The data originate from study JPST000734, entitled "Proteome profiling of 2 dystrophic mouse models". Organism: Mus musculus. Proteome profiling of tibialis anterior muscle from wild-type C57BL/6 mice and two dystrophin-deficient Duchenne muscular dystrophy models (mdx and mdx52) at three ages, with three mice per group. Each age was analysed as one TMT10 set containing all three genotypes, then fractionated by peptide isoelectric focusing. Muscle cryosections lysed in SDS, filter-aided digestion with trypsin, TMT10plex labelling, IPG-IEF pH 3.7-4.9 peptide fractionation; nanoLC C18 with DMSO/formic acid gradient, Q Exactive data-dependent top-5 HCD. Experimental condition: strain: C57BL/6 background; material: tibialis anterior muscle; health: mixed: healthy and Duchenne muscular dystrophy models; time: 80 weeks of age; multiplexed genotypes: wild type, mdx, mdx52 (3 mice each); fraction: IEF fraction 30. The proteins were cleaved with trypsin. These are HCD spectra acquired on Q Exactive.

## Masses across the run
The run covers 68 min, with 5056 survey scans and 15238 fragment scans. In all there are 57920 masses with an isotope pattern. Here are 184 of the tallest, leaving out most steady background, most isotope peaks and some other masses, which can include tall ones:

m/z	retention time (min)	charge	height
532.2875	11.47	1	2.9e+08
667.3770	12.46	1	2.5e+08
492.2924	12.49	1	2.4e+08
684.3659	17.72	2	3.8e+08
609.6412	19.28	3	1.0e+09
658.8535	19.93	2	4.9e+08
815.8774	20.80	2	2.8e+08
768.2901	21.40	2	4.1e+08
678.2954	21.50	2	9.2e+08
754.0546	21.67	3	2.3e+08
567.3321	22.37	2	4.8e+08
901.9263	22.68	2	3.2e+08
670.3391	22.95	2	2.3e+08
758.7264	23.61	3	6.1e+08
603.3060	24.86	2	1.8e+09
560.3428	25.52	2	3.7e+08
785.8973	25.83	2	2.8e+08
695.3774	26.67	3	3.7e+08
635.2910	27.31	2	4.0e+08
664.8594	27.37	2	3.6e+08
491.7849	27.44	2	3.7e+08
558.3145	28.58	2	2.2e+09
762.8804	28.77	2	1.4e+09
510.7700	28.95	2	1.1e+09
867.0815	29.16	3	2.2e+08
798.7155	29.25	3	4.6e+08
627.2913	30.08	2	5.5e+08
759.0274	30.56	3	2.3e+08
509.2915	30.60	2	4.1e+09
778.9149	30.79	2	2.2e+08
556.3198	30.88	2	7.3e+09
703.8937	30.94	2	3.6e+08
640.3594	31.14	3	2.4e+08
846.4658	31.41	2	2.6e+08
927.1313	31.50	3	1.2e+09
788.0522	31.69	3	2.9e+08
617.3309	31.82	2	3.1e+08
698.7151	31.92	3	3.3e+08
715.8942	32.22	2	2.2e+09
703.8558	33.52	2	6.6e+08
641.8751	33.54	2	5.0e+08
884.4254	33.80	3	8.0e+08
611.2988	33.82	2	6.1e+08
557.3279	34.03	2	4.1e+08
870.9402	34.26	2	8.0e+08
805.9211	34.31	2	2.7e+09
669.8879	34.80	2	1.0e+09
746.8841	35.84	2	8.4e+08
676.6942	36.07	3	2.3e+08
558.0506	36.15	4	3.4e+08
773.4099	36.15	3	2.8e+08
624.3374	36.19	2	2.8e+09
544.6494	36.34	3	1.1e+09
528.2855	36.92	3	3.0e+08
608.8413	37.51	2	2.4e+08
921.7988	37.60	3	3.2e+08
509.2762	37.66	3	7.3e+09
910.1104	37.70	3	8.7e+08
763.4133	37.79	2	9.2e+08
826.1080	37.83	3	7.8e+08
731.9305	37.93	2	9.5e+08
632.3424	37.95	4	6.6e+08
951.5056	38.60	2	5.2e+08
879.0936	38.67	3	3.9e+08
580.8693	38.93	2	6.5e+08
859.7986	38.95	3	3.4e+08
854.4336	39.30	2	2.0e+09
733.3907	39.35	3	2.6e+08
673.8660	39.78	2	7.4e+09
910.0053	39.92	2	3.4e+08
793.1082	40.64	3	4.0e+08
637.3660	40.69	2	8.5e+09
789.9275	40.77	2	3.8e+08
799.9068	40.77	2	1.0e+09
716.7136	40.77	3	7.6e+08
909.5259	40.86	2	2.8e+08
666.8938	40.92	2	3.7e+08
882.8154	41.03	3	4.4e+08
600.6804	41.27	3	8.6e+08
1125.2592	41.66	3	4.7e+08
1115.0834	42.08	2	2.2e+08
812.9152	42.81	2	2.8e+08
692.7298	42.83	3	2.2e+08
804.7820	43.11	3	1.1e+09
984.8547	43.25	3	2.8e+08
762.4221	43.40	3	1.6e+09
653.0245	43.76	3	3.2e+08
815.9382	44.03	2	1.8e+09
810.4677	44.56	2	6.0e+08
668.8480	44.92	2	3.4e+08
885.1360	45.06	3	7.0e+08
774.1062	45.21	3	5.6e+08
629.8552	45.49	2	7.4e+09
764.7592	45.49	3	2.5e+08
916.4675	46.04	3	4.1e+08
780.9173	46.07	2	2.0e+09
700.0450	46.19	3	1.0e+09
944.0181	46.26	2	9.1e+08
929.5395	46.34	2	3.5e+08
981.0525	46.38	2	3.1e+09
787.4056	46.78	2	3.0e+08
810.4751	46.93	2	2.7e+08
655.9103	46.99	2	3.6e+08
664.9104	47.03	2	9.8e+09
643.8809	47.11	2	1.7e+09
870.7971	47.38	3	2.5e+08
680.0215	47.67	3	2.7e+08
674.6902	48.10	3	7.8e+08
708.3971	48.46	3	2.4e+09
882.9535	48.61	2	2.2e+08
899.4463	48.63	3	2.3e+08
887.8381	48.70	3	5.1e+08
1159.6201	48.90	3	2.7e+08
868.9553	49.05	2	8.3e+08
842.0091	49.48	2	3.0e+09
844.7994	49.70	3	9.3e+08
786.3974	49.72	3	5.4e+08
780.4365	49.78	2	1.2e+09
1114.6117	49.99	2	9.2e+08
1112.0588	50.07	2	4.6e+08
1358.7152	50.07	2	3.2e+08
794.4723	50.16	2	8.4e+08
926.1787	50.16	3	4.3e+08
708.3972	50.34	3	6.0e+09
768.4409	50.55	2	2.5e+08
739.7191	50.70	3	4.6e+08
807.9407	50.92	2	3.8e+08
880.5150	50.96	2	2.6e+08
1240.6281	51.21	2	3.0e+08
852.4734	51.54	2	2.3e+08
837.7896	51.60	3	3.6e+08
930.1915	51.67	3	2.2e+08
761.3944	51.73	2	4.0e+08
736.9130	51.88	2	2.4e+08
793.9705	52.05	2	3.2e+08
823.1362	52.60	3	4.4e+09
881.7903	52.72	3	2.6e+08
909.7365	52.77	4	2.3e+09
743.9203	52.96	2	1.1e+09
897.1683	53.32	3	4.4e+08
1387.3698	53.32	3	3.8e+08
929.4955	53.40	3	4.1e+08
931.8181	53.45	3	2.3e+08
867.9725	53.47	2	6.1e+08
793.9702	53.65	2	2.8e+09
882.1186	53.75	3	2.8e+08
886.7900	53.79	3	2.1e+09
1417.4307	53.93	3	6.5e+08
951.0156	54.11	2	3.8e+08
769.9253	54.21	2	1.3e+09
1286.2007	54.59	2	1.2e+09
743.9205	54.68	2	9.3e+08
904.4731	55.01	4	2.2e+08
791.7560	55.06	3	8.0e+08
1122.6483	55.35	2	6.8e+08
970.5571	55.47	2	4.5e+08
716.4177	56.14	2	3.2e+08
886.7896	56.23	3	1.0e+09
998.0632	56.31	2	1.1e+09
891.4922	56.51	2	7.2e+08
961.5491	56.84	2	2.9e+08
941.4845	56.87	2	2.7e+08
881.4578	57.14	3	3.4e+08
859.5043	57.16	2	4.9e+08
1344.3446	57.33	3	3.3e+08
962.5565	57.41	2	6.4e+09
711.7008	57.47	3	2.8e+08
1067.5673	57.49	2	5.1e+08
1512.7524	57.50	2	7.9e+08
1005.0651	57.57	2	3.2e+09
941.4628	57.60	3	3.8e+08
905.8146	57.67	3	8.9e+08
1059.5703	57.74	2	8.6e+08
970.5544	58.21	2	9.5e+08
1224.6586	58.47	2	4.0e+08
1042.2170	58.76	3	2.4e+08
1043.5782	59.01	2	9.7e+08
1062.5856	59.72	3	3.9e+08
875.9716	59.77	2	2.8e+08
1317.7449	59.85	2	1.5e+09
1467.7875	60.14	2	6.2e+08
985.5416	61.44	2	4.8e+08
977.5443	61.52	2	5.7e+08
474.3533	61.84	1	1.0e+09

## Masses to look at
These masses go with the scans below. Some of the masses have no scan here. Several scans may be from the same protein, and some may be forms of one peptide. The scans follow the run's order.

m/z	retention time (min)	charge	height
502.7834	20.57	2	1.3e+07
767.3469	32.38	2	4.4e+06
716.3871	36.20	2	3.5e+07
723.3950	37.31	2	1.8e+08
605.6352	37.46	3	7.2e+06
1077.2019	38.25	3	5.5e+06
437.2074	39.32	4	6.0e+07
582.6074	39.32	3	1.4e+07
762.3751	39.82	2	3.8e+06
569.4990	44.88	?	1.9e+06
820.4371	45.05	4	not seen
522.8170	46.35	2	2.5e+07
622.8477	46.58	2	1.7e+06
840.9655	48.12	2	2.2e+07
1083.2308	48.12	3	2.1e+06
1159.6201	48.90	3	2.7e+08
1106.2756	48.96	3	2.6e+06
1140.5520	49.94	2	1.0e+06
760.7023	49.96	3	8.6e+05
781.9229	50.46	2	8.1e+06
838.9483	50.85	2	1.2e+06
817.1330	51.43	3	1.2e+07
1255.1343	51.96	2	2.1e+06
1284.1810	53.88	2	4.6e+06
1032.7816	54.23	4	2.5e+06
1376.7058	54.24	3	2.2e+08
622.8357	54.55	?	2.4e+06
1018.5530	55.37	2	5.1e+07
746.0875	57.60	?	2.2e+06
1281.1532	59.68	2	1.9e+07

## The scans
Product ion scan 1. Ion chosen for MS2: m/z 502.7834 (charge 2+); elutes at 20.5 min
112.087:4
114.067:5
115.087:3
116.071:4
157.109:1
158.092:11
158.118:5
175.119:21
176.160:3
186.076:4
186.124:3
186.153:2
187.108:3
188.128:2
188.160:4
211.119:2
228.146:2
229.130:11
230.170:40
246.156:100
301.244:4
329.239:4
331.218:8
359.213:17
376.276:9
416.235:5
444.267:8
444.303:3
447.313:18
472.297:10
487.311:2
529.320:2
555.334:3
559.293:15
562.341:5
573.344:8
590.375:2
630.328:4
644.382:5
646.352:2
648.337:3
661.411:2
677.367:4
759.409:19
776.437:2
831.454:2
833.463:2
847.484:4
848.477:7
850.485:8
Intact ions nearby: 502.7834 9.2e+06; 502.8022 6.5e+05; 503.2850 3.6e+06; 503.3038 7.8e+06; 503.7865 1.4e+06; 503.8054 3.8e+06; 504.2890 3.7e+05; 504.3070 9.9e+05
Matched peaks:
ion	m/z
y(1) +R	175.119
y(2) +A	246.156
y(6)	646.352
b(1) +(tmt)-E	359.213
b(2) +L	472.297
b(3) +T	573.344
b(4) +A	644.382
b(5) +D	759.409
y(1)-H2O	157.109
y(1)-NH3	158.092
y(2)-H2O	228.146
y(2)-NH3	229.130
b(3)-H2O	555.334
a(1)	331.218
a(2)	444.303
Imm-R-NH3	112.087
tag ion	230.170
Best candidate: (tmt)-ELTADAR (probable)

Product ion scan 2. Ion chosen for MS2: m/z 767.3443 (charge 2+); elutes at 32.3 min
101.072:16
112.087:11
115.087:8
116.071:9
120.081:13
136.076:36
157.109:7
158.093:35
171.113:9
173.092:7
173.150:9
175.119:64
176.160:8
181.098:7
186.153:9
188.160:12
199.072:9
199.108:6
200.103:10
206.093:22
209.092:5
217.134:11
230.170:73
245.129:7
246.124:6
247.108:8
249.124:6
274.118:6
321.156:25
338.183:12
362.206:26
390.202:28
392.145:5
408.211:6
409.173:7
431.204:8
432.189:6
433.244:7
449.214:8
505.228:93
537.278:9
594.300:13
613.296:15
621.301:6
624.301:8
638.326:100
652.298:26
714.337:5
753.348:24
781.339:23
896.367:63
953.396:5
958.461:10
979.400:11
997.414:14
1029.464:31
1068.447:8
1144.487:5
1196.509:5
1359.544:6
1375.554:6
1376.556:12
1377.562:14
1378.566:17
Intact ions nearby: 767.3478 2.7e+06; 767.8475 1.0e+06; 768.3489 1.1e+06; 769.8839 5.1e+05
Matched peaks:
ion	m/z
y(1) +R	175.119
y(2) +Y	338.183
y(4) +AQ	537.278
y(5) +T	638.326
y(6) +D	753.348
y(8) +FE	1029.464
y(9) +D	1144.487
b(1) +(tmt)-C(cam)	390.202
b(2) +D	505.228
b(3) +F	652.298
b(4) +E	781.339
b(5) +D	896.367
b(6) +T	997.414
b(7) +A	1068.447
b(8) +Q	1196.509
y(1)-H2O	157.109
y(1)-NH3	158.093
y(2)-NH3	321.156
y(3)-NH3	449.214
y(5)-NH3	621.301
b(6)-H2O	979.400
a(1)	362.206
a(3)	624.301
int. TA	173.092
int. AQ	200.103
int. DFE	392.145
Imm-Q	101.072
Imm-R-NH3	112.087
Imm-F	120.081
Imm-Y	136.076
tag ion	230.170
Best candidate: (tmt)-C(cam)DFEDTAQYR (secure)

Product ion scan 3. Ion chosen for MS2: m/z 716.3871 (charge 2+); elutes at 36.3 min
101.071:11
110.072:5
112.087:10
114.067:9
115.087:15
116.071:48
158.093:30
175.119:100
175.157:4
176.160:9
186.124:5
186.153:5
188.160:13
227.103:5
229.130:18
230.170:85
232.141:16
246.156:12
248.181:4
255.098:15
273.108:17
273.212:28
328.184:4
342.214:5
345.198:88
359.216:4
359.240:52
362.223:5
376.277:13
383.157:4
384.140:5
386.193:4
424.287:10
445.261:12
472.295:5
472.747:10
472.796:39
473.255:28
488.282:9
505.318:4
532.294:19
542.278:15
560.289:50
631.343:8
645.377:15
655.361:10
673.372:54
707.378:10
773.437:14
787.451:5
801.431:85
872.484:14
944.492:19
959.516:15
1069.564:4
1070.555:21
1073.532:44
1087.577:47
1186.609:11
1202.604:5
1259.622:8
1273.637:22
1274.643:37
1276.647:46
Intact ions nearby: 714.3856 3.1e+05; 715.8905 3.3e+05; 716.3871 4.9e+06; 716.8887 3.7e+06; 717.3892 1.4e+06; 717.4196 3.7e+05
Matched peaks:
ion	m/z
y(1) +R	175.119
y(2) +A	246.156
y(3) +L	359.240
y(4) +E	488.282
y(8)	959.516
y(9) +Q	1087.577
b(1) +(tmt)-D	345.198
b(2) +Q	473.255
b(6)	944.492
b(7) +E	1073.532
b(8) +L	1186.609
y(1)-NH3	158.093
y(2)-NH3	229.130
y(3)-NH3	342.214
y(9)-H2O	1069.564
y(9)-NH3	1070.555
a(2)	445.261
parent-H2O++	707.378
Imm-Q	101.071
Imm-R-NH3	112.087
tag ion	230.170
Best candidate: (tmt)-DQTLQEELAR (secure)

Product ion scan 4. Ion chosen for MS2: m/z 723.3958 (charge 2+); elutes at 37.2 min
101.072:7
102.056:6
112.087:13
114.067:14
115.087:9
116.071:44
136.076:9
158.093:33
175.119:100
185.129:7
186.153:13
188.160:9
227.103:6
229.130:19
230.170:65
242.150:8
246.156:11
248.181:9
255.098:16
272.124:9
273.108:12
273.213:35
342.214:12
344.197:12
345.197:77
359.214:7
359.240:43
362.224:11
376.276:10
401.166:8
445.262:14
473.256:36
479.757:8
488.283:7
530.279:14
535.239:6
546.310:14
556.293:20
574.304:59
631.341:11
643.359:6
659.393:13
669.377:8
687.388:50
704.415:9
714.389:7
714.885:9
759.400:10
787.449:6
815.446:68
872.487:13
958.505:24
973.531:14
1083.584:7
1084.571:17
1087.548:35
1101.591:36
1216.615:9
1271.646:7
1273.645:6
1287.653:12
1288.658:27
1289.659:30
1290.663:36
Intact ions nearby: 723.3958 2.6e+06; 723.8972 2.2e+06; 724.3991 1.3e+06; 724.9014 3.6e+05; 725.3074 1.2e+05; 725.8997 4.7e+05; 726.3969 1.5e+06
Compared with scan 3, this peptide measures about 14.02 Da heavier. Shared peaks include that scan's b(1), b(2), y(1), y(2), y(3) and y(4). Moved by the same mass: scan 3's b(6) to 958.505, b(7) to 1087.548, y(8) to 973.531, y(9) to 1101.591.
Matched peaks:
ion	m/z
y(1) +R	175.119
y(2) +A	246.156
y(3) +L	359.240
y(4) +E	488.283
y(5) +E(me)	631.341
y(6) +Q	759.400
y(7) +L	872.487
y(8) +T	973.531
y(9) +Q	1101.591
b(1) +(tmt)-D	345.197
b(2) +Q	473.256
b(3) +T	574.304
b(4) +L	687.388
b(5) +Q	815.446
b(6) +E(me)	958.505
b(7) +E	1087.548
y(1)-NH3	158.093
y(2)-NH3	229.130
y(3)-NH3	342.214
y(9)-H2O	1083.584
y(9)-NH3	1084.571
b(3)-H2O	556.293
b(4)-H2O	669.377
a(2)	445.262
a(3)	546.310
a(4)	659.393
a(5)	787.449
parent-H2O++	714.389
parent-NH3++	714.885
int. LA	185.129
int. LQ	242.150
int. E(me)E-H2O	255.098
int. QE(me)	272.124
int. E(me)E	273.108
int. QE(me)E	401.166
Imm-Q	101.072
Imm-E	102.056
Imm-R-NH3	112.087
tag ion	230.170
Best candidate: (tmt)-DQTLQE(me)ELAR (probable)

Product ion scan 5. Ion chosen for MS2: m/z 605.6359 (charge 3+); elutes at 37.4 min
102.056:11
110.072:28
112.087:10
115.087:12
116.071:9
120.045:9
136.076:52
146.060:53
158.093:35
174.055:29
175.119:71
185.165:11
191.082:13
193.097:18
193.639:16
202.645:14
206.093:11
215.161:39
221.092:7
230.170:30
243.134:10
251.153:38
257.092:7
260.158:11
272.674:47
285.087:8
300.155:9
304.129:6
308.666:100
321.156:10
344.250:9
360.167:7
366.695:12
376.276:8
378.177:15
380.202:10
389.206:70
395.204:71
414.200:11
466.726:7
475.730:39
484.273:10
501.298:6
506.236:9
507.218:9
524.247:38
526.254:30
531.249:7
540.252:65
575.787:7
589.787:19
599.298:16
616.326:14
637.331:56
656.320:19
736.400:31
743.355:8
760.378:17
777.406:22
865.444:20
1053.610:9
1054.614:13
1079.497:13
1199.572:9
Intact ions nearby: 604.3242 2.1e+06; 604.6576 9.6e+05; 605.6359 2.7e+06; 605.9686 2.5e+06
Matched peaks:
ion	m/z
y(1) +R	175.119
y(3) +GY	395.204
y(4) +E	524.247
y(5) +I	637.331
y(6) +V	736.400
y(7) +E	865.444
y(10) +GSW(kyn)	1199.572
b(1)++ +(tmt)-R	193.639
b(2) +D	501.298
b(2)++	251.153
b(3) +D	616.326
b(3)++	308.666
b(5) +GS	760.378
b(6)++ +W(kyn)	475.730
b(7) +E	1079.497
b(7)++	540.252
b(8)++ +V	589.787
y(1)-NH3	158.093
y(2)-NH3	321.156
y(3)-NH3	378.177
y(4)-H2O	506.236
y(4)-NH3	507.218
b(2)-NH3	484.273
b(3)-NH3	599.298
b(3)-NH3++	300.155
b(4)-NH3	656.320
b(5)-NH3	743.355
b(6)-H2O++	466.726
b(7)-H2O++	531.249
int. GY-CO	193.097
int. GY	221.092
int. IE	243.134
Imm-E	102.056
Imm-R-NH3	112.087
Imm-Y	136.076
tag ion	230.170
Best candidate: (tmt)-RDDGSW(kyn)EVIEGYR (probable)

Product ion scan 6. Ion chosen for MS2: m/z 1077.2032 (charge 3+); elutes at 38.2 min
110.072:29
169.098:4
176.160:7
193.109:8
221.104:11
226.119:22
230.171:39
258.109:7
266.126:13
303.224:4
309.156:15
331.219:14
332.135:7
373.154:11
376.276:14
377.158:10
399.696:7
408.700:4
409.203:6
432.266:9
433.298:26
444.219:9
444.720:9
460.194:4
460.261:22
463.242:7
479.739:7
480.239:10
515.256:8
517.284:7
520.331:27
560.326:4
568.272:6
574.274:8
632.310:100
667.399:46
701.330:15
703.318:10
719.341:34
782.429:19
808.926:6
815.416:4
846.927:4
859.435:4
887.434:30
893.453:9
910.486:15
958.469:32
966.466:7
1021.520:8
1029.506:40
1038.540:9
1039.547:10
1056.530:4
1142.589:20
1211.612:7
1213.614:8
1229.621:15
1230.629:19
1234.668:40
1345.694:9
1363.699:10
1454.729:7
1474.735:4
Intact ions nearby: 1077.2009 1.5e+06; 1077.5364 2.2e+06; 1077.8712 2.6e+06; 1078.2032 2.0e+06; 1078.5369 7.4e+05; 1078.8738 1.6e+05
Matched peaks:
ion	m/z
y(1) +K(tmt)	376.276
y(2) +G	433.298
y(3) +S	520.331
y(4) +F	667.399
y(5) +D	782.429
y(6) +Q	910.486
y(7) +Q	1038.540
y(9) +PV	1234.668
y(10) +E	1363.699
b(1) +(tmt)-T	331.219
b(2) +E	460.261
b(3) +G	517.284
b(4) +D	632.310
b(5) +S	719.341
b(7) +PA	887.434
b(8) +A	958.469
b(9) +A	1029.506
b(10) +L	1142.589
b(11) +S	1229.621
b(13) +PQ	1454.729
y(6)-NH3	893.453
y(7)-NH3	1021.520
y(10)-H2O	1345.694
y(11)-NH3	1474.735
b(5)-H2O	701.330
b(11)-H2O	1211.612
a(1)	303.224
a(2)	432.266
a(7)	859.435
int. PA	169.098
int. PQ	226.119
int. QE	258.109
int. HQ	266.126
int. PQM(ox)	373.154
int. PVQQD	568.272
Imm-H	110.072
tag ion	230.171
y(7) M+1	1039.547
b(11) M+1	1230.629
Best candidate: (tmt)-TEGDSPAAALSPQM(ox)HQEPVQQDFSGK(tmt) (secure)

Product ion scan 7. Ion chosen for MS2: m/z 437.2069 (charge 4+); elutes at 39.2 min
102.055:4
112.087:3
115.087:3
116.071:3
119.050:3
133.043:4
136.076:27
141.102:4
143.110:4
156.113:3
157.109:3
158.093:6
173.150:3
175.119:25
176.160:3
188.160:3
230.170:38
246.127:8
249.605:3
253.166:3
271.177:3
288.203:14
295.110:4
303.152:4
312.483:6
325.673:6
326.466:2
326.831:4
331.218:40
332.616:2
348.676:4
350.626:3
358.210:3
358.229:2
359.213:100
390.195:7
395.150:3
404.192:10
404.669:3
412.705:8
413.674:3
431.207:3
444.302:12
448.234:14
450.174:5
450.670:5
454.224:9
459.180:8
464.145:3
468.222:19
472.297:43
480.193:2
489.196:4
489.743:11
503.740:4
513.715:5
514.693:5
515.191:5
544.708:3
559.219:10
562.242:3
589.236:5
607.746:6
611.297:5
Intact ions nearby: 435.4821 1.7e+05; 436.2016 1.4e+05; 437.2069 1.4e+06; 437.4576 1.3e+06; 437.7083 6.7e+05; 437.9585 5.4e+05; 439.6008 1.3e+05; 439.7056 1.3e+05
Matched peaks:
ion	m/z
y(1) +R	175.119
y(2) +I	288.203
y(3) +C(cam)	448.234
y(4) +Y	611.297
y(9)++	589.236
b(1) +(tmt)-E	359.213
b(2) +L	472.297
y(1)-H2O	157.109
y(1)-NH3	158.093
y(2)-NH3	271.177
y(3)-NH3	431.207
y(8)-H2O++	544.708
a(1)	331.218
a(2)	444.302
int. PAE(ca)Q	464.145
Imm-E	102.055
Imm-R-NH3	112.087
Imm-C(cam)	133.043
Imm-Y	136.076
tag ion	230.170
Best candidate: (tmt)-ELPAEQAEYC(cam)IR and a calcium ion in place of two protons (+37.947 Da), position not fixed by the fragments (probable)

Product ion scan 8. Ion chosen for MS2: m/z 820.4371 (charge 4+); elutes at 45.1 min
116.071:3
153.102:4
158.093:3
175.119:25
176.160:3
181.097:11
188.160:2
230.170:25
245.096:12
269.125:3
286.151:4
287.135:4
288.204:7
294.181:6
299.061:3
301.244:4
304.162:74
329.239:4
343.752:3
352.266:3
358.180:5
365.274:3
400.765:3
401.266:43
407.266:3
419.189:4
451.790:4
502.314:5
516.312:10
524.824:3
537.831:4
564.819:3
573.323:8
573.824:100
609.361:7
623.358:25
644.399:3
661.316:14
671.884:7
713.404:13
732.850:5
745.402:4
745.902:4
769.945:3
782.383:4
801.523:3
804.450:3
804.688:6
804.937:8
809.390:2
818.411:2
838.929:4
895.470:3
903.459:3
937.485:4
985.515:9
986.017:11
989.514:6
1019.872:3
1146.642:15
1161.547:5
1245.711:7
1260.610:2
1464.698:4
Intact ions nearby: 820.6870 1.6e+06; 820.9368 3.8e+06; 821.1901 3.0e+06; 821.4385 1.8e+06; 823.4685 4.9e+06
Matched peaks:
ion	m/z
y(1) +R	175.119
y(2) +E	304.162
y(3) +D	419.189
y(5) +LE	661.316
y(10)	1464.698
y(10)++	732.850
y(11)++ +V	782.383
y(12)++ +L	838.929
y(13)++ +I	895.470
b(1) +(tmt)-V	329.239
b(2)++ +K(tmt)	343.752
b(3) +D	801.523
b(3)++	401.266
b(4)++ +T	451.790
b(5)++ +E	516.312
b(6) +D	1146.642
b(6)++	573.824
b(7) +V	1245.711
b(7)++	623.358
b(8)++ +P	671.884
b(9)++ +M(ox)	745.402
y(1)-NH3	158.093
y(2)-H2O	286.151
y(2)-NH3	287.135
b(6)-H2O++	564.819
a(1)	301.244
int. PM(ox)	245.096
int. PM(ox)I	358.180
tag ion	230.170
b(9)++ M+1	745.902
Best candidate: (tmt)-VK(tmt)DTEDVPM(ox)ILVGNK(tmt)C(cam)DLEDER (secure)

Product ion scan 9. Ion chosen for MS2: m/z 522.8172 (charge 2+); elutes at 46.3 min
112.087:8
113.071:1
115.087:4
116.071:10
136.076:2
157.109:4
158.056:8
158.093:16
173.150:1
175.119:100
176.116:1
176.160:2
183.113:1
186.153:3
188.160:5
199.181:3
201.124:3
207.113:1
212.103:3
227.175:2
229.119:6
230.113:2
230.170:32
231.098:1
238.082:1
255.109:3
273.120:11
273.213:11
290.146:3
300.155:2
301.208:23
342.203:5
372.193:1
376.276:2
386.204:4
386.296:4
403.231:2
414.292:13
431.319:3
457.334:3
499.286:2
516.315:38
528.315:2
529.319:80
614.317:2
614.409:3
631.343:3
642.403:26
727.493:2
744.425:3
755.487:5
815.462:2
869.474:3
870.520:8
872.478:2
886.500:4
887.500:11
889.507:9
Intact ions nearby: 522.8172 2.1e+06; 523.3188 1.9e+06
Matched peaks:
ion	m/z
y(1) +R	175.119
y(2) +D	290.146
y(3) +L	403.231
y(4) +I	516.315
y(5) +D	631.343
y(6) +I	744.425
b(1) +(tmt)-A	301.208
b(2) +I	414.292
b(3) +D	529.319
b(4) +I	642.403
b(5) +L	755.487
b(6) +D	870.520
y(1)-H2O	157.109
y(1)-NH3	158.093
y(2)-NH3	273.120
y(3)-NH3	386.204
y(4)-NH3	499.286
y(5)-NH3	614.317
a(1)	273.213
a(2)	386.296
a(4)	614.409
a(5)	727.493
int. IL-CO	199.181
int. ID-CO	201.124
int. IL	227.175
int. ID	229.119
int. IDI	342.203
Imm-R-NH3	112.087
tag ion	230.170
Best candidate: (tmt)-AIDILDR (uncertain) or (tmt)-ALDLLDR (uncertain)

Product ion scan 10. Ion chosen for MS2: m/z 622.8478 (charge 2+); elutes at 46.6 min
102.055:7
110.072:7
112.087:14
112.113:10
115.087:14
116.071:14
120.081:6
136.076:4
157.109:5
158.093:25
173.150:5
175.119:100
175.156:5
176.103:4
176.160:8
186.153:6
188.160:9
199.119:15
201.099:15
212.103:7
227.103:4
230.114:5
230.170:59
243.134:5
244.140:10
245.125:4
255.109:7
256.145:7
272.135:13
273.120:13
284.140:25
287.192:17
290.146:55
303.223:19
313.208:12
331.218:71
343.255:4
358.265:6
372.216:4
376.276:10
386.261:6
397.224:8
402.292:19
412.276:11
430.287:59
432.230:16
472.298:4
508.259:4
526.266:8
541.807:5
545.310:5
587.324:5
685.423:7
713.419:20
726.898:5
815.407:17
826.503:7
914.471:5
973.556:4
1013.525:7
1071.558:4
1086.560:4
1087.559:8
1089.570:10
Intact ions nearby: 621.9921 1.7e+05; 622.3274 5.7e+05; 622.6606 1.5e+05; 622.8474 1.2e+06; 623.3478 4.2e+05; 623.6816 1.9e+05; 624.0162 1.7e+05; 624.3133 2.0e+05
Matched peaks:
ion	m/z
y(1) +R	175.119
y(2) +N(deam)	290.146
y(6)	815.407
y(7) +V	914.471
b(1) +(tmt)-T	331.218
b(2) +V	430.287
b(4) +PW	713.419
b(5) +L	826.503
y(1)-H2O	157.109
y(1)-NH3	158.093
y(2)-H2O	272.135
y(2)-NH3	273.120
b(2)-H2O	412.276
a(1)	303.223
a(2)	402.292
a(4)	685.423
int. LE	243.134
int. PW-CO	256.145
int. PW	284.140
int. PWL	397.224
int. PWLE	526.266
Imm-E	102.055
Imm-R-NH3	112.087
tag ion	230.170
Best candidate: (tmt)-TVPWLEN(deam)R (secure)

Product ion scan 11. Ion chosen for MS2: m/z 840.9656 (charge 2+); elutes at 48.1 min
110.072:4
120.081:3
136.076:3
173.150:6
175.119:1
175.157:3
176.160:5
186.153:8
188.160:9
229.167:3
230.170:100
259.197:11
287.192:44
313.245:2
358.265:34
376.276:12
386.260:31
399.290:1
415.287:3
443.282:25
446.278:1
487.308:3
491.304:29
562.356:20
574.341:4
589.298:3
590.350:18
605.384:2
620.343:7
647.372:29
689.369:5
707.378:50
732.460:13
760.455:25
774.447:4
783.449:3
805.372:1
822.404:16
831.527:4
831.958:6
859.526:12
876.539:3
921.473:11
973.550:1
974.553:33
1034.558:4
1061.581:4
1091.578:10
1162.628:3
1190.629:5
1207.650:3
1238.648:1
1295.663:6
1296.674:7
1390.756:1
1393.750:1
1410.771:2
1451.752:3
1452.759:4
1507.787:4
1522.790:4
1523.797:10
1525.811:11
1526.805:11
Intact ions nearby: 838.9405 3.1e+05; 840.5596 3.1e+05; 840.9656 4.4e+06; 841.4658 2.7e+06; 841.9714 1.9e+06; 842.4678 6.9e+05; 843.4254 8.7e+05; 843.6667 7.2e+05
Matched peaks:
ion	m/z
y(2) +K(tmt)D	491.304
y(3) +E	620.343
y(4) +S	707.378
y(5) +D	822.404
y(6) +V	921.473
y(7) +L	1034.558
y(8) +G	1091.578
y(9) +F	1238.648
y(10) +G	1295.663
b(1) +(tmt)-G	287.192
b(2) +V	386.260
b(3) +G	443.282
b(4) +F	590.350
b(5) +G	647.372
b(6) +L	760.455
b(7) +V	859.526
b(8) +D	974.553
b(9) +S	1061.581
b(10) +E	1190.629
b(11)++ +K(tmt)	774.447
y(4)-H2O	689.369
y(5)-NH3	805.372
a(1)	259.197
a(2)	358.265
a(3)	415.287
a(4)	562.356
a(6)	732.460
a(7)	831.527
a(10)	1162.628
parent-H2O++	831.958
int. EK(tmt)	487.308
int. SEK(tmt)	574.341
Imm-F	120.081
tag ion	230.170
y(10) M+1	1296.674
Best candidate: (tmt)-GVGFGLVDSEK(tmt)D (secure)

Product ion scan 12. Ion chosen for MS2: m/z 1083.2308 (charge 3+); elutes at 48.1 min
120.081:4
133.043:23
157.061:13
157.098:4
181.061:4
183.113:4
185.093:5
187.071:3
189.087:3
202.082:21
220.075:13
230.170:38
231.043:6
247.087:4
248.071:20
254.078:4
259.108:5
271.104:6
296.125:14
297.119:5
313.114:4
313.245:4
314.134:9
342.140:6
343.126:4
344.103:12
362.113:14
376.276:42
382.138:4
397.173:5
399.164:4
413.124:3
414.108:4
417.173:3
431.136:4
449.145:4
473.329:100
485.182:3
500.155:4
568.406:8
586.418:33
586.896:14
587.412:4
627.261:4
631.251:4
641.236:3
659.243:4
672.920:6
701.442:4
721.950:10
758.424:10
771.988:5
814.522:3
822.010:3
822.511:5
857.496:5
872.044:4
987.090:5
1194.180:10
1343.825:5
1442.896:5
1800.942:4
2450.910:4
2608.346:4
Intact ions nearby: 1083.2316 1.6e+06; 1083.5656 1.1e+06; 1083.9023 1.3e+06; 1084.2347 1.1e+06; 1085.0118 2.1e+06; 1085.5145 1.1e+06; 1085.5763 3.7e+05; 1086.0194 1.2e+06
Matched peaks:
ion	m/z
y(1) +K(tmt)	376.276
y(2) +P	473.329
y(3) +I	586.418
y(4) +D	701.442
y(5) +L	814.522
y(8) +GDK(tmt)	1343.825
y(9) +V	1442.896
y(9)++	721.950
y(11)++ +TV	822.010
b(2) +C(cam)S	248.071
b(3) +N	362.113
b(4) +S	449.145
y(3)-H2O	568.406
b(3)-H2O	344.103
b(4)-H2O	431.136
b(7)-NH3	659.243
a(1)	133.043
a(2)	220.075
int. GV	157.098
int. PS	185.093
int. GE	187.071
int. SN	202.082
int. EPS-H2O	296.125
int. EPS	314.134
tag ion	230.170
y(11)++ M+1	822.511
Best candidate: C(cam)SNSAGVGEPSETTEVTVVGDK(tmt)LDIPK(tmt) (probable)

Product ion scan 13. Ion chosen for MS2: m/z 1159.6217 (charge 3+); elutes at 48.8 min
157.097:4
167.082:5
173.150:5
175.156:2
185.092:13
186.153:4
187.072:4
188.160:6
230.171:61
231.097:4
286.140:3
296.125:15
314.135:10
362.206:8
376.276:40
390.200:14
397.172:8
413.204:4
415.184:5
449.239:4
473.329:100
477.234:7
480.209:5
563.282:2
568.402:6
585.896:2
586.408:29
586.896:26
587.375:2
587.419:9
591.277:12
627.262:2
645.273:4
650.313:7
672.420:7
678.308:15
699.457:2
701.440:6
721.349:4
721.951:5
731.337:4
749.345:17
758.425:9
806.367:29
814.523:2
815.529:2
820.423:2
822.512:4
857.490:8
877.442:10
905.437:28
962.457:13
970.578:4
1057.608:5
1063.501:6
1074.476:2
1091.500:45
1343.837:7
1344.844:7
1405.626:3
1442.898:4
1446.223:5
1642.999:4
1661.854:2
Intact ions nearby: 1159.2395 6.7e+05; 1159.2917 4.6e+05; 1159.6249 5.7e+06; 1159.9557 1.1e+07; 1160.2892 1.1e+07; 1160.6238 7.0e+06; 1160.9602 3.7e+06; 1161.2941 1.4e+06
Compared with scan 12, the neutral mass is about 229.17 Da heavier. Recurring here: scan 12's y(1), y(2), y(3), y(4), y(5), y(8), y(9) and y(9)++. Moved by the same mass: scan 12's b(2) to 477.234, b(3) to 591.277, b(4) to 678.308.
Matched peaks:
ion	m/z
y(1) +K(tmt)	376.276
y(2) +P	473.329
y(3) +I	586.408
y(4) +D	701.440
y(5) +L	814.523
y(8) +GDK(tmt)	1343.837
y(8)++	672.420
y(9) +V	1442.898
y(9)++	721.951
b(1) +(tmt)-C(cam)	390.200
b(2) +S	477.234
b(3) +N	591.277
b(4) +S	678.308
b(5) +A	749.345
b(6) +G	806.367
b(7) +V	905.437
b(8) +G	962.457
b(9) +E	1091.500
b(24)++	1446.223
y(3)-H2O	568.402
b(5)-H2O	731.337
b(9)-NH3	1074.476
a(1)	362.206
a(2)	449.239
a(3)	563.282
a(4)	650.313
a(5)	721.349
a(7)	877.442
a(9)	1063.501
int. GV	157.097
int. PS-H2O	167.082
int. PS	185.092
int. GE	187.072
int. ET	231.097
int. VGE	286.140
int. EPS-H2O	296.125
int. EPS	314.135
int. PSET	415.184
int. PSETTE	645.273
int. K(tmt)LDI	699.457
tag ion	230.171
y(8) M+1	1344.844
Best candidate: (tmt)-C(cam)SNSAGVGEPSETTEVTVVGDK(tmt)LDIPK(tmt) (secure)

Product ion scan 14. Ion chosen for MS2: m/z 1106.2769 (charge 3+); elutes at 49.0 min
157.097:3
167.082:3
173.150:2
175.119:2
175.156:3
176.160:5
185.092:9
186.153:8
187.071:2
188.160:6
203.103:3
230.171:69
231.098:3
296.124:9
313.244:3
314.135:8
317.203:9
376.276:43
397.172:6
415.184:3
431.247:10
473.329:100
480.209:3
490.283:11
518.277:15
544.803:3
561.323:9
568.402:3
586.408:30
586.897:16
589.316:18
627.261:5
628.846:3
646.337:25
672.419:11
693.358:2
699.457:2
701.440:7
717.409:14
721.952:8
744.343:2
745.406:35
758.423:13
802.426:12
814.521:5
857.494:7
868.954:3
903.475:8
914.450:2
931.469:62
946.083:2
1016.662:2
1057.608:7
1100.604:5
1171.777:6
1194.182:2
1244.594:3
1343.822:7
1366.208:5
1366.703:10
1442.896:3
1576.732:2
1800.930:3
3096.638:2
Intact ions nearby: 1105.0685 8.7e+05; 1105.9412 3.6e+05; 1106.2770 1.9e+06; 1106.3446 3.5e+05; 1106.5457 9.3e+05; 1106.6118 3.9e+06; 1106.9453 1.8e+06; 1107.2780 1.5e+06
Against scan 12, the neutral mass is about 69.14 Da heavier. Shared peaks include scan 12's y(1), y(2), y(3), y(4), y(5), y(8), y(9) and y(9)++. Shifted by that mass: that scan's b(2) to 317.203 (b(1) here), b(3) to 431.247 (b(2) here), b(4) to 518.277 (b(3) here).
Matched peaks:
ion	m/z
y(1) +K(tmt)	376.276
y(2) +P	473.329
y(3) +I	586.408
y(4) +D	701.440
y(5) +L	814.521
y(6) +K(tmt)	1171.777
y(8) +GD	1343.822
y(8)++	672.419
y(9) +V	1442.896
y(9)++	721.952
b(1) +(tmt)-S	317.203
b(2) +N	431.247
b(3) +S	518.277
b(4) +A	589.316
b(5) +G	646.337
b(6) +V	745.406
b(7) +G	802.426
b(8) +E	931.469
b(11) +PSE	1244.594
b(23)++	1366.208
y(3)-H2O	568.402
b(8)-NH3	914.450
a(3)	490.283
a(4)	561.323
a(6)	717.409
a(8)	903.475
parent-NH3+++	1100.604
int. GV	157.097
int. PS-H2O	167.082
int. PS	185.092
int. GE	187.071
int. TT	203.103
int. ET	231.098
int. EPS-H2O	296.124
int. EPS	314.135
int. PSET	415.184
int. K(tmt)LDI	699.457
tag ion	230.171
b(23)++ M+1	1366.703
Best candidate: (tmt)-SNSAGVGEPSETTEVTVVGDK(tmt)LDIPK(tmt) (secure)

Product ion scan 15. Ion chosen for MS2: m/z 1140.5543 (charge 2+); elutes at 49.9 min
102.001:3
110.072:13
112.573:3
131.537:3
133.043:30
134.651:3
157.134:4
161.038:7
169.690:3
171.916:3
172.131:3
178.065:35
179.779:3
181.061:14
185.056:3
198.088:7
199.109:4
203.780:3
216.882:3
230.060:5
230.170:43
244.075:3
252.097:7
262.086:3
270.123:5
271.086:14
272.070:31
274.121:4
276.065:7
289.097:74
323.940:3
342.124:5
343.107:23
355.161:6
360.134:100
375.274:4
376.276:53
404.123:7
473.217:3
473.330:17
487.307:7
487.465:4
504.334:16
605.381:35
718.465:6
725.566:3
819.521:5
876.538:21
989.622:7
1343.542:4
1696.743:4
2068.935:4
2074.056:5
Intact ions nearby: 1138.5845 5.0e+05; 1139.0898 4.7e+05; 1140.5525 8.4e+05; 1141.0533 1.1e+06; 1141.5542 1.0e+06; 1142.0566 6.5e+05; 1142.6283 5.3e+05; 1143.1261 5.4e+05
Matched peaks:
ion	m/z
y(1) +K(tmt)	376.276
y(2) +Q	504.334
y(3) +T	605.381
y(4) +L	718.465
y(5) +T	819.521
y(6) +G	876.538
y(7) +L	989.622
b(2) +C(cam)Q	289.097
b(3) +A	360.134
b(4) +I	473.217
y(2)-NH3	487.307
b(2)-H2O	271.086
b(2)-NH3	272.070
b(3)-H2O	342.124
b(3)-NH3	343.107
a(1)	133.043
int. IC(cam)	274.121
int. C(cam)D	276.065
int. C(cam)DQ	404.123
tag ion	230.170
Best candidate: C(cam)QAIC(cam)DQWDNLGTLTQK(tmt) (secure)

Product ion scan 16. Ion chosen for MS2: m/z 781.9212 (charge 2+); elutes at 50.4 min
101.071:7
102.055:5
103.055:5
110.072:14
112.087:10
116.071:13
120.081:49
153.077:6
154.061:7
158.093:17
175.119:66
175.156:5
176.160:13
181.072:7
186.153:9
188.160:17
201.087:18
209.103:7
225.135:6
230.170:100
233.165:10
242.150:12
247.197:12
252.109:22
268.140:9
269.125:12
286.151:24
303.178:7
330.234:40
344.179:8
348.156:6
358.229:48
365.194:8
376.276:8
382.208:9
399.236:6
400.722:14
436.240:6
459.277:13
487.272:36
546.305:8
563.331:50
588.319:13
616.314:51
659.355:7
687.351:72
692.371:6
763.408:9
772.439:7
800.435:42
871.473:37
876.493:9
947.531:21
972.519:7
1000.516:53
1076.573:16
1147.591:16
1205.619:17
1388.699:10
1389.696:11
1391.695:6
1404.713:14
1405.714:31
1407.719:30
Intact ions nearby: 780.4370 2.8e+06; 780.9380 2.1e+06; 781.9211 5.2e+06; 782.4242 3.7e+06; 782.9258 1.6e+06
Matched peaks:
ion	m/z
y(1) +R	175.119
y(2) +Q	303.178
y(4) +FL	563.331
y(5) +E	692.371
y(6) +A	763.408
y(6)++	382.208
y(7) +L	876.493
y(8) +A	947.531
y(9) +E	1076.573
y(10) +E	1205.619
b(1) +(tmt)-Q	358.229
b(2) +E	487.272
b(3) +E	616.314
b(4) +A	687.351
b(5) +L	800.435
b(6) +A	871.473
b(7) +E	1000.516
b(8) +F	1147.591
y(1)-NH3	158.093
y(2)-NH3	286.151
y(3)-NH3	399.236
y(4)-NH3	546.305
a(1)	330.234
a(2)	459.277
a(3)	588.319
a(4)	659.355
a(5)	772.439
a(7)	972.519
int. EA	201.087
int. LQ	242.150
int. AEF	348.156
Imm-Q	101.071
Imm-E	102.055
Imm-R-NH3	112.087
Imm-F	120.081
tag ion	230.170
Best candidate: (tmt)-QEEALAEFLQR (secure)

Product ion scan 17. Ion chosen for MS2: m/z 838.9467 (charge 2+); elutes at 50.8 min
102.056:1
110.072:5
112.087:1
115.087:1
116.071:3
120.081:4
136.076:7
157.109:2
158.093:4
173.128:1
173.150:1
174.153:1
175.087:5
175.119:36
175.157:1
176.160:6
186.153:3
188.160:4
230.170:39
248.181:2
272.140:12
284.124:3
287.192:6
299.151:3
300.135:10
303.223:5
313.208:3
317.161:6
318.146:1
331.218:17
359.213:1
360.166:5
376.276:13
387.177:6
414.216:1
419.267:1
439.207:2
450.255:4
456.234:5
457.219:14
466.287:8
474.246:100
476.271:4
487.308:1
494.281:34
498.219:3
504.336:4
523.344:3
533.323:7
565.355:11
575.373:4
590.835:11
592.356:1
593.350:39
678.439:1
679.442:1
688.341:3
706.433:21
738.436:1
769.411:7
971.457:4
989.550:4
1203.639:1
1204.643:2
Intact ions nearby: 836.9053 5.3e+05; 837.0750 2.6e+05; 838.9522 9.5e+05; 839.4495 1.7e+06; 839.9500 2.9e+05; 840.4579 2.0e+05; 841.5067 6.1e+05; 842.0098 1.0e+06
Matched peaks:
ion	m/z
y(1) +R	175.119
y(3) +PW(ox)	474.246
y(5) +VD	688.341
y(8) +PAD	971.457
b(1) +(tmt)-T	331.218
b(2) +Y	494.281
b(3) +V	593.350
b(4) +L	706.433
b(7) +PAD	989.550
b(9) +VD	1203.639
y(1)-H2O	157.109
y(1)-NH3	158.093
y(2)-NH3	360.166
y(3)-H2O	456.234
y(3)-NH3	457.219
b(2)-H2O	476.271
a(1)	303.223
a(2)	466.287
a(3)	565.355
a(4)	678.439
int. PW(ox)-CO	272.140
int. PAD	284.124
int. PW(ox)	300.135
int. PADVD	498.219
Imm-R-NH3	112.087
Imm-Y	136.076
tag ion	230.170
Best candidate: (tmt)-TYVLPADVDPW(ox)R (favoured)

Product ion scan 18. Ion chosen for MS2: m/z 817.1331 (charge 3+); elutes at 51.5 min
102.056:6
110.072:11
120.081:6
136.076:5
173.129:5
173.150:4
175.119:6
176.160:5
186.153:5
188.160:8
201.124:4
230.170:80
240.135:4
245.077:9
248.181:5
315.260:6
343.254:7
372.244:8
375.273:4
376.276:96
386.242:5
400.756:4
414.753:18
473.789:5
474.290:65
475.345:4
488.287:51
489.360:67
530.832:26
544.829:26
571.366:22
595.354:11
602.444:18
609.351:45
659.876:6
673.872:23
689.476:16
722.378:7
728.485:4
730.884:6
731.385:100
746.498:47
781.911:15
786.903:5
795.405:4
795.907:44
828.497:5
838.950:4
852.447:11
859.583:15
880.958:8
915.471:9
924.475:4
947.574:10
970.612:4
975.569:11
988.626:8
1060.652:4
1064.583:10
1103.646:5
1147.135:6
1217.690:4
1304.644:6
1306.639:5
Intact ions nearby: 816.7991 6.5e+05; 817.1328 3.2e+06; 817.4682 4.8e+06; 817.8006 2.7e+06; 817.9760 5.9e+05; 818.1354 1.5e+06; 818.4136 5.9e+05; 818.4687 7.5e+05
Matched peaks:
ion	m/z
y(1) +K(tmt)	376.276
y(2) +L	489.360
y(3) +I	602.444
y(4) +S	689.476
y(5) +G	746.498
y(6) +L	859.583
y(7) +E	988.626
y(8) +D	1103.646
b(3)++ +(tmt)-D(-h2o)K(tmt)S	386.242
b(4) +G	828.497
b(4)++	414.753
b(5) +F	975.569
b(5)++	488.287
b(6)++ +I	544.829
b(7) +E	1217.690
b(7)++	609.351
b(8)++ +E	673.872
b(9)++ +D	731.385
b(10)++ +E	795.907
b(11)++ +L	852.447
b(12)++ +G	880.958
b(13)++ +S	924.475
y(5)-H2O	728.485
y(7)-H2O	970.612
b(9)-H2O++	722.378
b(10)-H2O++	786.903
b(13)-H2O++	915.471
a(5)	947.574
int. SI-CO	173.129
int. SI	201.124
int. ED	245.077
Imm-E	102.056
Imm-F	120.081
tag ion	230.170
Best candidate: (tmt)-D(-h2o)K(tmt)SGFIEEDELGSILK(tmt) (favoured) or (tmt)-DK(tmt)S(-h2o)GFIEEDELGSILK(tmt) (outside chance)

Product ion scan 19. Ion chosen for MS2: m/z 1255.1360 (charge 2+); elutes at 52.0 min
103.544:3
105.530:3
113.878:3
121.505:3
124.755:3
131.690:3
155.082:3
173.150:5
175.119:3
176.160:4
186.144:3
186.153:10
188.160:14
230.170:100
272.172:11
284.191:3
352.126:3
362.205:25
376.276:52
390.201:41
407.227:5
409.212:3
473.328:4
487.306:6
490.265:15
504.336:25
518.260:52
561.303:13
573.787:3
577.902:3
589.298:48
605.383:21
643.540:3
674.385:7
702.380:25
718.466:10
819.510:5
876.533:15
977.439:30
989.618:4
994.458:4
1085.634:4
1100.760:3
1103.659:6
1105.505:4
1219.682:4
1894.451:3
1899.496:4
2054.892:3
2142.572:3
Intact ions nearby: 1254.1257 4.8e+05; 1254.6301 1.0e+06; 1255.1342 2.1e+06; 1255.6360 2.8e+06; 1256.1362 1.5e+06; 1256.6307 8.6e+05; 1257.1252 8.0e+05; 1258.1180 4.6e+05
Against scan 15, the neutral mass is about 229.16 Da heavier. The peaks in common include that scan's y(1), y(2), y(3), y(4), y(5), y(6) and y(7). Moved by the same mass: that scan's b(2) to 518.260, b(3) to 589.298, b(4) to 702.380.
Matched peaks:
ion	m/z
y(1) +K(tmt)	376.276
y(2) +Q	504.336
y(3) +T	605.383
y(4) +L	718.466
y(5) +T	819.510
y(6) +G	876.533
y(7) +L	989.618
y(8) +N	1103.659
b(1) +(tmt)-C(cam)	390.201
b(2) +Q	518.260
b(3) +A	589.298
b(4) +I	702.380
b(6) +C(cam)D	977.439
b(7) +Q	1105.505
y(2)-NH3	487.306
a(1)	362.205
a(2)	490.265
a(3)	561.303
a(4)	674.385
tag ion	230.170
Best candidate: (tmt)-C(cam)QAIC(cam)DQWDNLGTLTQK(tmt) (secure)

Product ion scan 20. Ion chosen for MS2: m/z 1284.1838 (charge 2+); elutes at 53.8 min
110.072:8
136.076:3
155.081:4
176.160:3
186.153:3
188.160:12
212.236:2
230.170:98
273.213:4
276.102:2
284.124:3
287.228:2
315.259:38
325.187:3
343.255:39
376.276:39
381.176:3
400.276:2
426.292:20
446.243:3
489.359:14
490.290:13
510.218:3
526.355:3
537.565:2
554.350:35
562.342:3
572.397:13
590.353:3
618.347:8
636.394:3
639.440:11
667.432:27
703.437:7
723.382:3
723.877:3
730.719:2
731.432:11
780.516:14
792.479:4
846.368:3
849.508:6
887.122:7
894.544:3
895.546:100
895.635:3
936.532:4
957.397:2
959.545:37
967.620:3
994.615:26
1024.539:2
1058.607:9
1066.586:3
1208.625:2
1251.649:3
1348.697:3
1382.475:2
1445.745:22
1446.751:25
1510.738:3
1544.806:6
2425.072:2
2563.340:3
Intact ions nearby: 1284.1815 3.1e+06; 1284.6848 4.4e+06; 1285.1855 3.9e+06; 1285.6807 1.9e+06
Matched peaks:
ion	m/z
y(1) +K(tmt)	376.276
y(2) +I	489.359
y(3) +M(ox)	636.394
b(1) +(tmt)-I	343.255
b(2) +M(ox)	490.290
b(3) +Q	618.347
b(4) +L	731.432
b(6) +LD	959.545
b(7) +V	1058.607
y(3)-CH4SO	572.397
y(5)-CH4SO	792.479
y(6)-CH4SO	849.508
y(7)-CH4SO	936.532
y(10)-CH4SO	1251.649
y(11)-CH4SO	1348.697
y(12)-CH4SO	1445.745
y(13)-CH4SO	1544.806
b(2)-CH4SO	426.292
b(3)-CH4SO	554.350
b(4)-CH4SO	667.432
b(5)-CH4SO	780.516
b(6)-CH4SO	895.546
b(7)-CH4SO	994.615
a(1)	315.259
a(3)	590.353
a(4)	703.437
int. PGE	284.124
int. PPGE	381.176
int. PPGEE	510.218
Imm-Y	136.076
tag ion	230.170
y(12)-CH4SO M+1	1446.751
Best candidate: (tmt)-IM(ox)QLLDVPPGEESGGYM(ox)IK(tmt) (secure)

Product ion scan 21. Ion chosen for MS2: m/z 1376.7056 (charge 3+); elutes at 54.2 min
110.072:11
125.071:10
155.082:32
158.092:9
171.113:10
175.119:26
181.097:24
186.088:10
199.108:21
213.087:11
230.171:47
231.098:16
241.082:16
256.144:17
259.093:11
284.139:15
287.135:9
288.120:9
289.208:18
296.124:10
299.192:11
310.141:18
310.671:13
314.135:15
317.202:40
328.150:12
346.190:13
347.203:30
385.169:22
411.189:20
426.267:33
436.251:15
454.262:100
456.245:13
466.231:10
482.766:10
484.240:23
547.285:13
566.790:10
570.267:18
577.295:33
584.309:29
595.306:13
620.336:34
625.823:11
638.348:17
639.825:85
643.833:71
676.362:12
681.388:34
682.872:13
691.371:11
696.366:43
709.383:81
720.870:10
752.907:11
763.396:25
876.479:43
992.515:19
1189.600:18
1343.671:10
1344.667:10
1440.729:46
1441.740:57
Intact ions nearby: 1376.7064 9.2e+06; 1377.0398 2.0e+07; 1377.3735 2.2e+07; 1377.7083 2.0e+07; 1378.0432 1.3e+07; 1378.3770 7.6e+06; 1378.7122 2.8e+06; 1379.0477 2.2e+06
Matched peaks:
ion	m/z
y(1) +R	175.119
y(3) +AT	347.203
y(5) +TE	577.295
y(6) +V	676.362
y(7) +S	763.396
y(8) +L	876.479
y(11) +PTD	1189.600
y(11)++	595.306
y(12)++ +P	643.833
y(13) +G	1343.671
y(14) +P	1440.729
y(14)++	720.870
b(1) +(tmt)-S	317.202
b(2) +H	454.262
b(4) +PS	638.348
b(5) +A	709.383
b(7) +PW	992.515
b(8)++ +T	547.285
b(10)++ +GQ	639.825
b(11)++ +I	696.366
b(12)++ +I	752.907
y(1)-NH3	158.092
b(2)-H2O	436.251
b(4)-H2O	620.336
b(4)-H2O++	310.671
b(5)-H2O	691.371
b(5)-H2O++	346.190
b(9)-H2O++	566.790
a(1)	289.208
a(2)	426.267
a(5)	681.388
int. PG	155.082
int. PT-CO	171.113
int. PT-H2O	181.097
int. GQ	186.088
int. PT	199.108
int. TE-H2O	213.087
int. TE	231.098
int. EE-H2O	241.082
int. PW-CO	256.144
int. EE	259.093
int. PW	284.139
int. TGQ	287.135
int. TEG	288.120
int. PTD-H2O	296.124
int. EPT-H2O	310.141
int. PTD	314.135
int. EPT	328.150
int. PTEG	385.169
int. PPTD	411.189
int. PTEGV	484.240
int. PWTGQ	570.267
Imm-H	110.072
tag ion	230.171
y(13) M+1	1344.667
y(14) M+1	1441.740
Best candidate: (tmt)-SHPSAPWTGQIIVTEEEPTEGVIPGPPTDLSVTEATR (secure)

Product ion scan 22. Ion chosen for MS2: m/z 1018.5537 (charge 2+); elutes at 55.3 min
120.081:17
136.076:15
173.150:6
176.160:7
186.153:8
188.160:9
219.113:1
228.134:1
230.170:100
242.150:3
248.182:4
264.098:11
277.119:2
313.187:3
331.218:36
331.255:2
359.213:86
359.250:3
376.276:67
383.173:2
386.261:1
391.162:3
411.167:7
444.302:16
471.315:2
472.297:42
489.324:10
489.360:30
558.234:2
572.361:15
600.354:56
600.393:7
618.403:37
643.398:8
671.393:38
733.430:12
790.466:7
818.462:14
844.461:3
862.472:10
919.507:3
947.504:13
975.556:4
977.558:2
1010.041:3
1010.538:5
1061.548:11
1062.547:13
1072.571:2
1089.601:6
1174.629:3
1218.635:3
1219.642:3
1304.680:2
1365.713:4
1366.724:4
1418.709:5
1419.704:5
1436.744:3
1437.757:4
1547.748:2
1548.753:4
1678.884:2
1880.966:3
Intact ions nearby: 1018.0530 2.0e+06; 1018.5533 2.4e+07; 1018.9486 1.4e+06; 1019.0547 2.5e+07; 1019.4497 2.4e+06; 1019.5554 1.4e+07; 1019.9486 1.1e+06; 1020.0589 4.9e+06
Matched peaks:
ion	m/z
y(1) +K(tmt)	376.276
y(2) +I	489.360
y(3) +E	618.403
y(4) +D	733.430
y(5) +E	862.472
y(6) +I	975.556
y(7) +N	1089.601
y(8) +E	1218.635
y(9) +F	1365.713
y(10) +A	1436.744
b(1) +(tmt)-E	359.213
b(2) +L	472.297
b(3) +Q	600.354
b(4) +A	671.393
b(5) +F	818.462
b(6) +E	947.504
b(7) +N	1061.548
b(8) +I	1174.629
b(10) +ED	1418.709
b(11) +E	1547.748
y(1)-NH3	359.250
y(3)-H2O	600.393
y(5)-H2O	844.461
y(7)-NH3	1072.571
a(1)	331.218
a(2)	444.302
a(3)	572.361
a(4)	643.398
a(5)	790.466
a(6)	919.507
parent-NH3++	1010.041
int. AF	219.113
int. NI	228.134
int. LQ	242.150
int. FE	277.119
int. LQA	313.187
int. FEN	391.162
Imm-F	120.081
tag ion	230.170
parent-NH3++ M+1	1010.538
b(7) M+1	1062.547
y(8) M+1	1219.642
y(9) M+1	1366.724
b(10) M+1	1419.704
y(10) M+1	1437.757
b(11) M+1	1548.753
Best candidate: (tmt)-ELQAFENIEDEIK(tmt) (secure)

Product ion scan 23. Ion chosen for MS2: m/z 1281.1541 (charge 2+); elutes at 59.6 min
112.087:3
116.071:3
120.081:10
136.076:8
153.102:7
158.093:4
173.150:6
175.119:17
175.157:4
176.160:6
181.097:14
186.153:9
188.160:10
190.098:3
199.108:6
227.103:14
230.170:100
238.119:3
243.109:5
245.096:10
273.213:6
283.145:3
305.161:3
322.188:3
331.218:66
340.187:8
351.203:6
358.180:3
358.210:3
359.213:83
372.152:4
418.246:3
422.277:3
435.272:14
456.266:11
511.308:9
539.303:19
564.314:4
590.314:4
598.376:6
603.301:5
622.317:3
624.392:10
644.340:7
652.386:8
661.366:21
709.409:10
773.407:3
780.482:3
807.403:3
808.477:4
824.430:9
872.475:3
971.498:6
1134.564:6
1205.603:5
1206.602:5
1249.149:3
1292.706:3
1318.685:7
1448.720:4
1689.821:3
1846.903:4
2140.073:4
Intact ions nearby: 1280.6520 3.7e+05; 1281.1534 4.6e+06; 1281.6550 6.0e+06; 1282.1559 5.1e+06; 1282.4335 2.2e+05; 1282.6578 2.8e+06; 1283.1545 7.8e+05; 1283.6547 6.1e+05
Matched peaks:
ion	m/z
y(1) +R	175.119
y(2) +F	322.188
y(3) +L	435.272
y(4) +E	564.314
y(5) +P	661.366
y(6) +Y	824.430
y(7) +F	971.498
y(8) +Y	1134.564
y(9) +A	1205.603
y(10) +L	1318.685
y(13) +NQE	1689.821
b(1) +(tmt)-E	359.213
b(2) +P	456.266
b(3) +M(ox)	603.301
b(5) +IG	773.407
b(6) +V	872.475
y(1)-NH3	158.093
y(2)-NH3	305.161
y(3)-NH3	418.246
y(5)-NH3	644.340
y(6)-NH3	807.403
b(3)-CH4SO	539.303
b(4)-CH4SO	652.386
b(5)-CH4SO	709.409
b(6)-CH4SO	808.477
b(10)-CH4SO	1292.706
a(1)	331.218
parent-CH4SO++	1249.149
int. PE-CO	199.108
int. PE	227.103
int. NQ	243.109
int. PM(ox)	245.096
int. PEL	340.187
int. PM(ox)I	358.180
int. NQE	372.152
Imm-R-NH3	112.087
Imm-F	120.081
Imm-Y	136.076
tag ion	230.170
y(9) M+1	1206.602
Best candidate: (tmt)-EPM(ox)IGVNQELAYFYPELFR (secure)

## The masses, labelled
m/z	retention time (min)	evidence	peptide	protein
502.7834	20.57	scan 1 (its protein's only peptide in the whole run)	(tmt)-ELTADAR	Lims1 (rests on one peptide)
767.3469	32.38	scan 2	(tmt)-C(cam)DFEDTAQYR	Myom1
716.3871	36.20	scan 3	(tmt)-DQTLQEELAR	Actn3
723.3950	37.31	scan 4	(tmt)-DQTLQE(me)ELAR	Actn3
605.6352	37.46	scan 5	(tmt)-RDDGSW(kyn)EVIEGYR	Glud1
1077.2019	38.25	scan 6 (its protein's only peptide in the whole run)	(tmt)-TEGDSPAAALSPQM(ox)HQEPVQQDFSGK(tmt)	Ank2 (rests on one peptide)
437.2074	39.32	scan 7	(tmt)-ELPAEQAEYC(cam)IR and a calcium ion in place of two protons (+37.947 Da), position not fixed by the fragments	Actn3
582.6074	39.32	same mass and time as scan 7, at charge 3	(tmt)-ELPAEQAEYC(cam)IR with a calcium ion in place of two protons (+37.947 Da) (unlocalised)	Actn3
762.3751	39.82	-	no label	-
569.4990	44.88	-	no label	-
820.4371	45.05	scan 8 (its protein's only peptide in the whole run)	(tmt)-VK(tmt)DTEDVPM(ox)ILVGNK(tmt)C(cam)DLEDER	Rap1a (rests on one peptide)
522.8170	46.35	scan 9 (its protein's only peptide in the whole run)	(tmt)-AIDILDR (I or L uncertain)	Isoc2b (or a close relative) (rests on one peptide)
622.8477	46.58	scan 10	(tmt)-TVPWLEN(deam)R	Actn3
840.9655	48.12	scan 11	(tmt)-GVGFGLVDSEK(tmt)D	Casq1
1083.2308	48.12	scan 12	C(cam)SNSAGVGEPSETTEVTVVGDK(tmt)LDIPK(tmt)	Myom1
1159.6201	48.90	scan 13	(tmt)-C(cam)SNSAGVGEPSETTEVTVVGDK(tmt)LDIPK(tmt)	Myom1
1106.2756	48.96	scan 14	(tmt)-SNSAGVGEPSETTEVTVVGDK(tmt)LDIPK(tmt)	Myom1
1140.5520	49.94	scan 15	C(cam)QAIC(cam)DQWDNLGTLTQK(tmt)	Actn3
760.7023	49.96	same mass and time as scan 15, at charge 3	C(cam)QAIC(cam)DQWDNLGTLTQK(tmt)	Actn3
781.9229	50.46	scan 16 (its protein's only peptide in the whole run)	(tmt)-QEEALAEFLQR	Vps18 (rests on one peptide)
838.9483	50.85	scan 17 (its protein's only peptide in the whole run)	(tmt)-TYVLPADVDPW(ox)R (uncertain)	Hspb2, if the peptide is right (rests on one peptide)
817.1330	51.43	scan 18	(tmt)-D(-h2o)K(tmt)SGFIEEDELGSILK(tmt) (site uncertain)	Pvalb
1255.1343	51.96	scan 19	(tmt)-C(cam)QAIC(cam)DQWDNLGTLTQK(tmt)	Actn3
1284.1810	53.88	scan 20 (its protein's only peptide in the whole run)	(tmt)-IM(ox)QLLDVPPGEESGGYM(ox)IK(tmt)	Farsb (rests on one peptide)
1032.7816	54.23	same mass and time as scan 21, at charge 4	(tmt)-SHPSAPWTGQIIVTEEEPTEGVIPGPPTDLSVTEATR	Myom1
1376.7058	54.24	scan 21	(tmt)-SHPSAPWTGQIIVTEEEPTEGVIPGPPTDLSVTEATR	Myom1
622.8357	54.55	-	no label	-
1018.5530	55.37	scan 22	(tmt)-ELQAFENIEDEIK(tmt)	Casq1
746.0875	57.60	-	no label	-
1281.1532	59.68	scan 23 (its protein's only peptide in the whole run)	(tmt)-EPM(ox)IGVNQELAYFYPELFR	CSN1S1 of Bos taurus, a contaminant (rests on one peptide)

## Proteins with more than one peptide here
- Scans 2, 12, 13, 14 and 21: 4 peptides of Myomesin-1 (Myom1, Q62234). These scans cover residues 323-332, 595-631 and 694-720 of its 1667 residues.
- Scans 3, 4, 7, 10, 15 and 19: 4 peptides of Alpha-actinin-3 (Actn3, O88990). These scans cover residues 306-313, 489-505, 628-637 and 859-870 of its 900 residues.
- Scans 11 and 22: 2 peptides of Calsequestrin-1 (Casq1, O09165). These scans cover residues 103-114 and 169-181 of its 405 residues.